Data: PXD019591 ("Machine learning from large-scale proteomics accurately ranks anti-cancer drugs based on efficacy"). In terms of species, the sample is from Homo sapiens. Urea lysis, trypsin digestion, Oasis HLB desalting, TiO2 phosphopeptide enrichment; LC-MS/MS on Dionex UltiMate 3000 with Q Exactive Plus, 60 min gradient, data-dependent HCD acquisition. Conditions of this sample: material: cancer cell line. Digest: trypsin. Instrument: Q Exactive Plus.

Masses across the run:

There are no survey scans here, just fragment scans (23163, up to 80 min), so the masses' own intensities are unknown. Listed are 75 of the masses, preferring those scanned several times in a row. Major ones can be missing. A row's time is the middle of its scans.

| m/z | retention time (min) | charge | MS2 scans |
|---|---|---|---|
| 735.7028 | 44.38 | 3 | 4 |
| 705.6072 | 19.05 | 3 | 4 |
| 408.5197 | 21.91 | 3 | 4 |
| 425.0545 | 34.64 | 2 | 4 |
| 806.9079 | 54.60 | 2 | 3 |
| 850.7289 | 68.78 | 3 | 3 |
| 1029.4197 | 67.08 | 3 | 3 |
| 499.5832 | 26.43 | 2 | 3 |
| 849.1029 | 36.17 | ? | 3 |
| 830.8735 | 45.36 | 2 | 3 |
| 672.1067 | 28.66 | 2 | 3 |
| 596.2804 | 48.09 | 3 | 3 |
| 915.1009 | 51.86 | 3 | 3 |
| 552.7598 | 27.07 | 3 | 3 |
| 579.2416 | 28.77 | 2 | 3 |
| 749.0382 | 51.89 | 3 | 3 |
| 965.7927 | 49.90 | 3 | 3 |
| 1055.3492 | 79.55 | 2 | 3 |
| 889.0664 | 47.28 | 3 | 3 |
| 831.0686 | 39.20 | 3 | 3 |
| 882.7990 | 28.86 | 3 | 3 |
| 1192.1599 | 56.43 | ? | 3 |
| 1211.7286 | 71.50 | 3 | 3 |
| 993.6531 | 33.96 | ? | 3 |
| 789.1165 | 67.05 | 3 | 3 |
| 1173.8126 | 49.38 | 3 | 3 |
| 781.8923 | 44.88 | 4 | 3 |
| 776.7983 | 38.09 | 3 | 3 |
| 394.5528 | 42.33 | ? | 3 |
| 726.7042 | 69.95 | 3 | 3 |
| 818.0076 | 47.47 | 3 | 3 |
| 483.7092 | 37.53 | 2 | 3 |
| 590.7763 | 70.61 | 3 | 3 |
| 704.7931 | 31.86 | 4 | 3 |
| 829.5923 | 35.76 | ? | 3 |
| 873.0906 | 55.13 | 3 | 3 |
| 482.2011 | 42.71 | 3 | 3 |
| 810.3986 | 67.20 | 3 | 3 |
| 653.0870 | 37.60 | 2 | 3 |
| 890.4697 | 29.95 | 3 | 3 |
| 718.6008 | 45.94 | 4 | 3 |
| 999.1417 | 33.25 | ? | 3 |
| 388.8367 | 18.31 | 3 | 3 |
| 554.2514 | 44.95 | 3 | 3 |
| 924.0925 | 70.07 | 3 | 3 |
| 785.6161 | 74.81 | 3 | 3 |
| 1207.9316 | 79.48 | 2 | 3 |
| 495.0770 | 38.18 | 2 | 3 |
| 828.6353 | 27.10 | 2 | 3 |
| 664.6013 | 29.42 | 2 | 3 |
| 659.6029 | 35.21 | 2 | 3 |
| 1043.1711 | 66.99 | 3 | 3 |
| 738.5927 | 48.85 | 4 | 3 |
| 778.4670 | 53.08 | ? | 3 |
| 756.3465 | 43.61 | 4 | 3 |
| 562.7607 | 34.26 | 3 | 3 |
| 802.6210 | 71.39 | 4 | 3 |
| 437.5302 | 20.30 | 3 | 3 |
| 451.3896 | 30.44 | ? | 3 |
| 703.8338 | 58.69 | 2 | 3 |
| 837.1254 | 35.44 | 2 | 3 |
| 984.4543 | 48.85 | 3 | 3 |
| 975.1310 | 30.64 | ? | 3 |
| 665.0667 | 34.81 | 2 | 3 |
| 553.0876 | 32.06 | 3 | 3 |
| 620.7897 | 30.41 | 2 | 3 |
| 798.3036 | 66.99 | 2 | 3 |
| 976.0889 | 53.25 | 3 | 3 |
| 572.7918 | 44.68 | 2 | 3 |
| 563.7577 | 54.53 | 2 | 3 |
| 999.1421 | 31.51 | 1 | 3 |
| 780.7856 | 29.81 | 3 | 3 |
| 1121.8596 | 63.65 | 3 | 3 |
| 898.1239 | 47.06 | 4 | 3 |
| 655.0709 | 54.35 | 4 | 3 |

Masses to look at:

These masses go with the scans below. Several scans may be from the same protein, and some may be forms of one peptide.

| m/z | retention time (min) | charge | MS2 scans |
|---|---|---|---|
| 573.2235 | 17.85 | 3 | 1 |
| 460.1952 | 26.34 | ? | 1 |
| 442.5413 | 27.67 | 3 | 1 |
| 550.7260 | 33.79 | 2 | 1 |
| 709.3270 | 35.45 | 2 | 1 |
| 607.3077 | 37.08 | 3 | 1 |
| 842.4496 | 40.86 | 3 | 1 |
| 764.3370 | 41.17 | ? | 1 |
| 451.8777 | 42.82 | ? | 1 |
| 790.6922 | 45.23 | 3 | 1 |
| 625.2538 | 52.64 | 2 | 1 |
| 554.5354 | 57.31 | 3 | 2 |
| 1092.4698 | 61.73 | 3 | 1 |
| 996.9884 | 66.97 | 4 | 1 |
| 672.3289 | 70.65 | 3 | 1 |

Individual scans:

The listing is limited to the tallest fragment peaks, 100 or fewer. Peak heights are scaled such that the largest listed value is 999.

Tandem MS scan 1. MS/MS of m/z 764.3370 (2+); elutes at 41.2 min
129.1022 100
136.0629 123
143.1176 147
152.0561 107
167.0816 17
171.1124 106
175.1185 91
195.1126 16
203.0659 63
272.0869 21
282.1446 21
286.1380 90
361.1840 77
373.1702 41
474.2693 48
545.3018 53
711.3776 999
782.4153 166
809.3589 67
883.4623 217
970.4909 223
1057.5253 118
Fragment matches: y1 (175.1185), y3 (361.1840), y4 (474.2693), y5 (545.3018), y7 (809.3589), b2 (171.1124), b3 (286.1380), b4 (373.1702), y7-H3PO4 (711.3776), y8-H3PO4 (782.4153), y9-H3PO4 (883.4623), y10-H3PO4 (970.4909), y11-H3PO4 (1057.5253), a2 (143.1176), internal DS (203.0659)
Hits:
  GLDSSSTAPS[+79.9663]ALGER	99%

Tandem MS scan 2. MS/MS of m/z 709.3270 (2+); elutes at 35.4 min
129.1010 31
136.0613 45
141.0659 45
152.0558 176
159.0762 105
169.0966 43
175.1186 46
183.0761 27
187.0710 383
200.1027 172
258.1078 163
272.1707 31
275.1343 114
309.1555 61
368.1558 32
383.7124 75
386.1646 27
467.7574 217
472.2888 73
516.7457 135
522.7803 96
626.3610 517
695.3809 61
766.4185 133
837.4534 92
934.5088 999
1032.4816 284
Fragment matches: y1 (175.1186), y4 (472.2888), y6 (626.3610), y10 (1032.4816), y10^2 (516.7457), b2 (187.0710), b3 (258.1078), b4 (386.1646), y7-H3PO4 (695.3809), y8-H3PO4 (766.4185), y8-H3PO4^2 (383.7124), y9-H3PO4 (837.4534), y10-H3PO4 (934.5088), y10-H3PO4^2 (467.7574), b4-H2O (368.1558), a2 (159.0762), internal PA (169.0966), internal AQ (200.1027)
Hits:
  GEAQPAAS[+79.9663]PGPSLR	99%

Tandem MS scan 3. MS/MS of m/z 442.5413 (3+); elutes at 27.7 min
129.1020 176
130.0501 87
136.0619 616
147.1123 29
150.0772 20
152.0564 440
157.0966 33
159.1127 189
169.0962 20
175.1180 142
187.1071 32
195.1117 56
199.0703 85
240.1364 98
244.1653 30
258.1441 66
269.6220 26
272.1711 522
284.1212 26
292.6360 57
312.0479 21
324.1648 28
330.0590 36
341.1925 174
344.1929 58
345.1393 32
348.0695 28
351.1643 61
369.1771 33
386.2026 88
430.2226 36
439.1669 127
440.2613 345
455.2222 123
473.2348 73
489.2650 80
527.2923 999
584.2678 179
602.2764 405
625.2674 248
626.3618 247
Fragment matches: y1 (175.1180), y2 (272.1711), y3 (439.1669), y4^2 (269.6220), y5 (625.2674), b2 (258.1441), b3 (386.2026), b4 (473.2348), b5 (602.2764), y3-H3PO4 (341.1925), y4-H3PO4 (440.2613), y5-H3PO4 (527.2923), y6-H3PO4 (626.3618), b2-H2O (240.1364), b3-NH3 (369.1771), b4-H2O (455.2222), b5-H2O (584.2678), b5-H2O^2 (292.6360), internal VS-CO (159.1127), internal VS-H2O (169.0962), internal VS (187.1071), internal EQS (345.1393)
Hits:
  KEQSEVSVS[+79.9663]PR	99%

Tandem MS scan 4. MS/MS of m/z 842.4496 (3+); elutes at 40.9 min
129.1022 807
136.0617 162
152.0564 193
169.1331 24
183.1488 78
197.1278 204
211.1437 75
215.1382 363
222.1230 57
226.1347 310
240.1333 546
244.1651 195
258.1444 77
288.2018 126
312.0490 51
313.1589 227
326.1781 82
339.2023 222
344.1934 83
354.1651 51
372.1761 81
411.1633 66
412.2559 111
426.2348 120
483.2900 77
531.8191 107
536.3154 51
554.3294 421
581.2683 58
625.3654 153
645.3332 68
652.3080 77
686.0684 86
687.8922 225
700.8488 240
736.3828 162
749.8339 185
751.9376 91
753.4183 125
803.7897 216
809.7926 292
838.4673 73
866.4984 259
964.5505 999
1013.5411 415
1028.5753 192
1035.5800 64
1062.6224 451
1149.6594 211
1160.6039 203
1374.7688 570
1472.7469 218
Fragment matches: y2 (244.1651), y3 (411.1633), y5 (581.2683), y6 (652.3080), y11 (1160.6039), y14 (1472.7469), y19^2 (1013.5411), b3 (372.1761), b7 (838.4673), y1-H2O (129.1022), y4-H3PO4 (412.2559), y5-H3PO4 (483.2900), y6-H3PO4 (554.3294), y7-H3PO4 (625.3654), y8-H3PO4 (753.4183), y11-H3PO4 (1062.6224), y11-H3PO4^2 (531.8191), y12-H3PO4 (1149.6594), y14-H3PO4 (1374.7688), y14-H3PO4^2 (687.8922), y15-H3PO4^2 (751.9376), y19-H3PO4^2 (964.5505), b3-H2O (354.1651), b9-H2O (1035.5800), a2 (215.1382), parent-H3PO4^3 (809.7926), internal PV-CO (169.1331), internal PI-CO (183.1488), internal PV (197.1278), internal PI (211.1437), internal EK-H2O (240.1333), internal EK (258.1444), internal PIQ (339.2023), internal QSK (344.1934), internal PIQS (426.2348)
Hits:
  ELEKPIQSKPQSPVIQAAAVS[+79.9663]PK	99%

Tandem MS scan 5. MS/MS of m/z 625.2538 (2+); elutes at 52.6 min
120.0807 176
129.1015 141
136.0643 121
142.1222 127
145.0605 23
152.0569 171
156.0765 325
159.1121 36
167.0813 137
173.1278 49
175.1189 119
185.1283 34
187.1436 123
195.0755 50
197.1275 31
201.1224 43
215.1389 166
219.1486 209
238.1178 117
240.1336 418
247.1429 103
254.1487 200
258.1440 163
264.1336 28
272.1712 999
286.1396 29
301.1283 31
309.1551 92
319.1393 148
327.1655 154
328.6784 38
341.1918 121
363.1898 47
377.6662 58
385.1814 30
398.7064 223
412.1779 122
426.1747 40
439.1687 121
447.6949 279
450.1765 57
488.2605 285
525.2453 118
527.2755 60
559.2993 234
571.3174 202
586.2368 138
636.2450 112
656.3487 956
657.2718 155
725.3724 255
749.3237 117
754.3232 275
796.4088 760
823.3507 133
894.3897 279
Fragment matches: y1 (175.1189), y2 (272.1712), y3 (439.1687), y4 (586.2368), y5 (657.2718), y6 (754.3232), y6^2 (377.6662), b2 (145.0605), b3 (258.1440), y3-H3PO4 (341.1918), y4-H3PO4 (488.2605), y5-H3PO4 (559.2993), y6-H3PO4 (656.3487), y6-H3PO4^2 (328.6784), y7-H3PO4 (823.3507), y7-H3PO4^2 (412.1779), y8-H3PO4 (894.3897), y8-H3PO4^2 (447.6949), b3-H2O (240.1336), internal SL-CO (173.1278), internal LA (185.1283), internal SL (201.1224), imm. F (120.0807)
Hits:
  GSLAS[+79.9663]PAFS[+79.9663]PR	99%

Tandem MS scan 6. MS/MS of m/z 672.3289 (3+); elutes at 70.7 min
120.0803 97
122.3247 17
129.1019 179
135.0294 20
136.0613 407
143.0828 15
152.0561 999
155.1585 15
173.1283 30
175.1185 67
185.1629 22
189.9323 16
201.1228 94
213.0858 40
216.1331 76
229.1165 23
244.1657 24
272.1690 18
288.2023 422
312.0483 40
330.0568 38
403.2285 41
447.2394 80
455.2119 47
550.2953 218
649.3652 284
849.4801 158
Fragment matches: y1 (175.1185), y2 (288.2023), y3 (403.2285), y4 (550.2953), y5 (649.3652), y7 (849.4801), b2 (216.1331), internal PDLE (455.2119), imm. F (120.0803)
Hits:
  SKPDLESS[+79.9663]LESLVFDLR	50%
  SKPDLES[+79.9663]SLESLVFDLR	40%
The site of the modification is ambiguous.

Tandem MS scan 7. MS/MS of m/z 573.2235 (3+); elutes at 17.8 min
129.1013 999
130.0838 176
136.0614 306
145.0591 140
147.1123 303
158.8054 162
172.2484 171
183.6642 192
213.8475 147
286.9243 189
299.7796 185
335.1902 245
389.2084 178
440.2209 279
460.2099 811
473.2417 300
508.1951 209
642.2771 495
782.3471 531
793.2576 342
Fragment matches: y1 (147.1123), y3 (335.1902), y8 (782.3471), y9^2 (460.2099), b2 (145.0591), y1-H2O (129.1013), y1-NH3 (130.0838)
Hits:
  GSSSSS[+79.9663]PEHSASSDSTK	50%
  GSSSS[+79.9663]SPEHSASSDSTK	15%
  GSS[+79.9663]SSSPEHSASSDSTK	10%
  GSSS[+79.9663]SSPEHSASSDSTK	10%
The site of the modification is ambiguous.

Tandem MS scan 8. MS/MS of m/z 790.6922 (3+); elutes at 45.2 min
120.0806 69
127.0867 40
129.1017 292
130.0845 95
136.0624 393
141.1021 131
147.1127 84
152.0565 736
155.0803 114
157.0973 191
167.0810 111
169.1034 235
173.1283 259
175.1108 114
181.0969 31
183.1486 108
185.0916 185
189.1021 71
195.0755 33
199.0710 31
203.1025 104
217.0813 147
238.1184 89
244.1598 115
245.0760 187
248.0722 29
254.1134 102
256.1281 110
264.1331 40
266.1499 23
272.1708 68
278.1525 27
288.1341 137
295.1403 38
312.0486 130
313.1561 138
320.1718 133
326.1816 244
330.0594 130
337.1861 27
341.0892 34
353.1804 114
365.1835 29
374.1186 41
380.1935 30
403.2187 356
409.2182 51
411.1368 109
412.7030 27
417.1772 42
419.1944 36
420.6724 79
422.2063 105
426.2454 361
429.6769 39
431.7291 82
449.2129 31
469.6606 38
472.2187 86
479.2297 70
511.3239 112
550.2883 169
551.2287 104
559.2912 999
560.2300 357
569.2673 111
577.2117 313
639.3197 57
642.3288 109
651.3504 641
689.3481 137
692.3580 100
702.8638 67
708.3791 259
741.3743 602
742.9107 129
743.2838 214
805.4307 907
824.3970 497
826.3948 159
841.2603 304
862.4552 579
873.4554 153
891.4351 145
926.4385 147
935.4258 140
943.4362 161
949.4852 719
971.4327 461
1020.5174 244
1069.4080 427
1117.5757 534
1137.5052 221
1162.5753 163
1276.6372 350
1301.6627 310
Fragment matches: y2 (272.1708), y4 (426.2454), y7 (651.3504), y7^2 (326.1816), y8 (708.3791), y9 (805.4307), y9^2 (403.2187), y10 (862.4552), y10^2 (431.7291), y11 (949.4852), y12 (1020.5174), y13 (1117.5757), y13^2 (559.2912), y15 (1301.6627), b3 (411.1368), b9 (1069.4080), y4-NH3 (409.2182), y13-H2O^2 (550.2883), y15-H2O^2 (642.3288), b5-H3PO4 (577.2117), b7-H2O (841.2603), b8-H3PO4^2 (429.6769), b8-H2O^2 (469.6606), b9-H3PO4 (971.4327), internal GP-CO (127.0867), internal GP (155.0803), internal PS-CO (157.0973), internal PS-H2O (167.0810), internal PS (185.0916), internal SPA-H2O (238.1184), internal SPA (256.1281), internal PSPA (353.1804), internal PGPGA (380.1935)
Hits:
  SRS[+79.9663]PS[+79.9663]PSPLPSPASGPGPGAPGPR	70%
  S[+79.9663]RSPS[+79.9663]PSPLPSPASGPGPGAPGPR	25%
The site of the modification is ambiguous.

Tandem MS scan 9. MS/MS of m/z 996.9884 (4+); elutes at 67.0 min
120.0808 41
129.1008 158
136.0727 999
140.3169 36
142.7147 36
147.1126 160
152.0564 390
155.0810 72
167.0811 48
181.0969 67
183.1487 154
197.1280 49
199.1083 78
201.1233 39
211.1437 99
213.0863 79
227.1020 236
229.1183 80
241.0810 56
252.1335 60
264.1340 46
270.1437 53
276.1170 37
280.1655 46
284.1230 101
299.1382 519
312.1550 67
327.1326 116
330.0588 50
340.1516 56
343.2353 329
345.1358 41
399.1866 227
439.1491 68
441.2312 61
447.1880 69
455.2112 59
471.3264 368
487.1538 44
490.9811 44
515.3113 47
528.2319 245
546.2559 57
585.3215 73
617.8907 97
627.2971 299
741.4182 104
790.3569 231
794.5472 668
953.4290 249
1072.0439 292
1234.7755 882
Fragment matches: y1 (147.1126), y3 (343.2353), y4 (471.3264), y7 (794.5472), y11 (1234.7755), y11^2 (617.8907), b2 (327.1326), b8 (953.4290), y1-H2O (129.1008), a2 (299.1382), internal PTA-H2O (252.1335), internal PTA (270.1437), internal GPE (284.1230), internal PTAE (399.1866), internal PLTE (441.2312), internal PEVE (455.2112), internal PTAEE (528.2319), internal PTAEEV (627.2971)
Hits:
  YYPTAEEVY[+79.9663]GPEVETIVQEEDTQPLTEPIIKPVK	30%
  YYPTAEEVYGPEVET[+79.9663]IVQEEDTQPLTEPIIKPVK	20%
  YYPTAEEVYGPEVETIVQEEDT[+79.9663]QPLTEPIIKPVK	5%
The site of the modification is ambiguous.

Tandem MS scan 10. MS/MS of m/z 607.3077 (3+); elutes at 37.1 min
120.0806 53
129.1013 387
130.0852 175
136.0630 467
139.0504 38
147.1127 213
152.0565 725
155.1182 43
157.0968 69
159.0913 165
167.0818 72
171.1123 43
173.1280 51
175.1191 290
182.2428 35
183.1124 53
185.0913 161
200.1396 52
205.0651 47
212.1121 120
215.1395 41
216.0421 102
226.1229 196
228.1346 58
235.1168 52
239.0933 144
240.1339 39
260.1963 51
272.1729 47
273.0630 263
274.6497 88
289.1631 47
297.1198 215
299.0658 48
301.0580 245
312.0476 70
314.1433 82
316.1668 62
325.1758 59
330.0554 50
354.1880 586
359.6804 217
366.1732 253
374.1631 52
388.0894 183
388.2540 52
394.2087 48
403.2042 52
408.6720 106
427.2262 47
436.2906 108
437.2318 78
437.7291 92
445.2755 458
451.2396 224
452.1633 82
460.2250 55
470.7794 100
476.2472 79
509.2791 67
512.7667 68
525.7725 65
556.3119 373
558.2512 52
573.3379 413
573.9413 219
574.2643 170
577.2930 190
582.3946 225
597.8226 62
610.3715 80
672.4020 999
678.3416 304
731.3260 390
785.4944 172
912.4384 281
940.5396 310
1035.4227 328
Fragment matches: y1 (147.1127), y2 (260.1963), y3 (388.2540), y4 (445.2755), y5 (573.3379), y6 (672.4020), y7 (785.4944), b4 (452.1633), b7^2 (374.1631), b10 (1035.4227), y1-H2O (129.1013), y1-NH3 (130.0852), y5-NH3 (556.3119), b4-H3PO4 (354.1880), b5-H3PO4 (451.2396), b5-H3PO4^2 (226.1229), b6-H3PO4^2 (274.6497), b7-H3PO4^2 (325.1758), b8-H2O^2 (408.6720), b11-H3PO4^2 (525.7725), internal QGQ (314.1433), internal QGQI (427.2262)
Hits:
  ARGS[+79.9663]PPTSSNIVQGQIK	99%

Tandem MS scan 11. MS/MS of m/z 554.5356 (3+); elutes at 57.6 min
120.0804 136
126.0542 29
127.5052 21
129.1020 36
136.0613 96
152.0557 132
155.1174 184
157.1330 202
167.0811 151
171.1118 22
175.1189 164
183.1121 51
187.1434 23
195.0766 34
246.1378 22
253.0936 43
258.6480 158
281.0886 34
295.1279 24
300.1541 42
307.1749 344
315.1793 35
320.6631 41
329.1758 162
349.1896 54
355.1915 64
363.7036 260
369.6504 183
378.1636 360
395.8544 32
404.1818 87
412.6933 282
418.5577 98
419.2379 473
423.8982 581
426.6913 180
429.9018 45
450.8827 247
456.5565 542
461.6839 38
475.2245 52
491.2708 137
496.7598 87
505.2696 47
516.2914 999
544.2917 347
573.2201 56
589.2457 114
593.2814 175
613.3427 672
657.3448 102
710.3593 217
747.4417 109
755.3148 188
Fragment matches: y1 (175.1189), y3 (419.2379), y4 (516.2914), y4^2 (258.6480), y5 (613.3427), y5^2 (307.1749), b2 (281.0886), b2-H3PO4 (183.1121), a2 (253.0936), imm. F (120.0804)
Hits:
  S[+79.9663]LS[+79.9663]RT[+79.9663]PS[+79.9663]PPPFR	70%

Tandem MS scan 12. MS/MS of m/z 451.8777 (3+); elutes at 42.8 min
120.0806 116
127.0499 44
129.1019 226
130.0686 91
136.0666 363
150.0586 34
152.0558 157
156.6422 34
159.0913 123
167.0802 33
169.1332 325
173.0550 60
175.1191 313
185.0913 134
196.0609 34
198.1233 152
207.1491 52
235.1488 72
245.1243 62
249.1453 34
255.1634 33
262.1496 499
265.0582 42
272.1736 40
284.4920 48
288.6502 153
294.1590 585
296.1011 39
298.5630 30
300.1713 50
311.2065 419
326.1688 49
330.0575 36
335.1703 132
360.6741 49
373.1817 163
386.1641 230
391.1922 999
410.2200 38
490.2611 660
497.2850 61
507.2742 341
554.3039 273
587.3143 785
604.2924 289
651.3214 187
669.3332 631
Fragment matches: y1 (175.1191), y2 (262.1496), y3 (391.1922), y4 (490.2611), y5 (587.3143), y5^2 (294.1590), b2 (296.1011), y2-NH3 (245.1243), y3-H2O (373.1817), b2-H3PO4 (198.1233), b3-H3PO4 (311.2065), b4-H3PO4 (497.2850), b4-H3PO4^2 (249.1453), b5-H3PO4 (554.3039), b6-H3PO4 (669.3332), b6-H3PO4^2 (335.1703), internal GD (173.0550), internal LW-CO (272.1736), internal LW (300.1713), internal PVE (326.1688), imm. W (159.0913)
Hits:
  S[+79.9663]KLWGDPVESR	99%

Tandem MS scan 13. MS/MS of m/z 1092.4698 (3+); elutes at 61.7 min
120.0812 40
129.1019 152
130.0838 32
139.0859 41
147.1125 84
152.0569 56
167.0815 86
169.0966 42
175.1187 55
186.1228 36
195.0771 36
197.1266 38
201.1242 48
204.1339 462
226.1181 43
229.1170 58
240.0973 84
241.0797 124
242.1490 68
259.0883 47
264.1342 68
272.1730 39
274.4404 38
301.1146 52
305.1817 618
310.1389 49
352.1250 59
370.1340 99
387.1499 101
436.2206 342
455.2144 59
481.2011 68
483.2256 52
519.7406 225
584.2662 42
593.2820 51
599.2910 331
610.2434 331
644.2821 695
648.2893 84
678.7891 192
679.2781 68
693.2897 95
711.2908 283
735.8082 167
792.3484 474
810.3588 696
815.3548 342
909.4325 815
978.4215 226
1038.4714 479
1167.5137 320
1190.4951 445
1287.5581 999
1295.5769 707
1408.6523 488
Fragment matches: y1 (147.1125), y2 (204.1339), y3 (305.1817), y4 (436.2206), y5 (599.2910), y7 (815.3548), y8 (978.4215), y10 (1190.4951), y11 (1287.5581), y11^2 (644.2821), b2 (229.1170), b4 (481.2011), b5 (610.2434), b6 (711.2908), b7 (810.3588), b8 (909.4325), b8^2 (455.2144), b9 (1038.4714), b9^2 (519.7406), b10 (1167.5137), b10^2 (584.2662), b11 (1295.5769), b11^2 (648.2893), b12 (1408.6523), y1-H2O (129.1019), y1-NH3 (130.0838), y2-H2O (186.1228), y12-H3PO4^2 (678.7891), y13-H3PO4^2 (735.8082), b6-H2O (693.2897), b7-H2O (792.3484), a2 (201.1242), internal QI (242.1490), internal GEN (301.1146), internal PPD (310.1389), internal EEQ (387.1499)
Hits:
  DIDHETVVEEQIIGENS[+79.9663]PPDYSEYMTGK	99%

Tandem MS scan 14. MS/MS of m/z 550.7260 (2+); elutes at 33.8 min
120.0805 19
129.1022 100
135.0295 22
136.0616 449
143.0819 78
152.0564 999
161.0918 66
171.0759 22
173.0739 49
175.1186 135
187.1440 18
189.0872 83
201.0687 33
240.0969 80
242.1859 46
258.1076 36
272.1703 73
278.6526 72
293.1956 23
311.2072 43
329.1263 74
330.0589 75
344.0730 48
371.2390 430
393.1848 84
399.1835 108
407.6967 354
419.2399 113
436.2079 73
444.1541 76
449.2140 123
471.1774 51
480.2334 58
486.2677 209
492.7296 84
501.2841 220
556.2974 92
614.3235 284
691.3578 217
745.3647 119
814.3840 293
Fragment matches: y1 (175.1186), y3 (371.2390), y4 (486.2677), y5 (614.3235), y6 (745.3647), b2 (189.0872), y7-H3PO4 (814.3840), y7-H3PO4^2 (407.6967), b2-H2O (171.0759), b3-H3PO4 (258.1076), a2 (161.0918)
Hits:
  STS[+79.9663]MQDPVR	99%

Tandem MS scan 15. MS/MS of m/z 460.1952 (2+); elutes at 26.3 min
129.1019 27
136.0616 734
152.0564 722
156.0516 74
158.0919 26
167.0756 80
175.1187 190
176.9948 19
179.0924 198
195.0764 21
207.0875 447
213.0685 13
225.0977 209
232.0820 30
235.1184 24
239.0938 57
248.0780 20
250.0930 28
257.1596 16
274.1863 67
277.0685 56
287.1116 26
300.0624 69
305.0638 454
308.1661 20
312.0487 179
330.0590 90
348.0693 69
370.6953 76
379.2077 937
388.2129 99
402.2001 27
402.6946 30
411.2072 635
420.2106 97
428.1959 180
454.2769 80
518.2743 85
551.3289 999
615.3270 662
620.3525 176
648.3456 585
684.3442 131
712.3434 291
Fragment matches: y1 (175.1187), y2 (274.1863), y4 (518.2743), y5 (615.3270), y5^2 (308.1661), b2 (305.0638), y1-NH3 (158.0919), y2-NH3 (257.1596), y4-CH4SO (454.2769), y5-CH4SO (551.3289), y6-H3PO4 (684.3442), b2-H3PO4 (207.0875), a2 (277.0685), parent-H3PO4^2 (411.2072), parent-CH4SO^2 (428.1959)
Hits:
  HS[+79.9663]PPM[+15.9949]VR	99%

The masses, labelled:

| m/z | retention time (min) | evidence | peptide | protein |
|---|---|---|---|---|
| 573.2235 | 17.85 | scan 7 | GSSSSS[+79.9663]PEHSASSDSTK (site uncertain) | USP36 |
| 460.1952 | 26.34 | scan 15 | HS[+79.9663]PPM[+15.9949]VR | PRPSAP2 |
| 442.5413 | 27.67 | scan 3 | KEQSEVSVS[+79.9663]PR | RSRC2 |
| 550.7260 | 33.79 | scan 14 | STS[+79.9663]MQDPVR | SHANK3 |
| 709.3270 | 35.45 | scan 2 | GEAQPAAS[+79.9663]PGPSLR | SHANK3 |
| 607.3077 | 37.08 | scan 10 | ARGS[+79.9663]PPTSSNIVQGQIK | WDR7 |
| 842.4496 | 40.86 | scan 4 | ELEKPIQSKPQSPVIQAAAVS[+79.9663]PK | ARFGEF2 |
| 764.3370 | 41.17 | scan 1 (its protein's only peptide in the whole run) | GLDSSSTAPS[+79.9663]ALGER | PER1 (rests on one peptide) |
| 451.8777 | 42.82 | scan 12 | S[+79.9663]KLWGDPVESR | SHANK3 |
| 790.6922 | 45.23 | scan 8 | SRS[+79.9663]PS[+79.9663]PSPLPSPASGPGPGAPGPR (site uncertain) | SHANK3 |
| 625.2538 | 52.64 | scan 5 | GSLAS[+79.9663]PAFS[+79.9663]PR | SHANK3 |
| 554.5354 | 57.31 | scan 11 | S[+79.9663]LS[+79.9663]RT[+79.9663]PS[+79.9663]PPPFR (uncertain) | RSRC2, if the peptide is right |
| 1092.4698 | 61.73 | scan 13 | DIDHETVVEEQIIGENS[+79.9663]PPDYSEYMTGK | YY1 |
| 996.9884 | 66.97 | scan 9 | YYPTAEEVY[+79.9663]GPEVETIVQEEDTQPLTEPIIKPVK (only a guess) | EFTUD2, if the peptide is right |
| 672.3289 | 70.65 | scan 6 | SKPDLESS[+79.9663]LESLVFDLR (site uncertain) | MPHOSPH8 |

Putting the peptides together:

- Scans 2, 5, 8, 12 and 14: 5 peptides of SH3 and multiple ankyrin repeat domains protein 3 (SHANK3, Q9BYB0). These scans cover residues 456-469, 875-883, 1229-1239, 1546-1556 and 1709-1732 of its 1806 residues.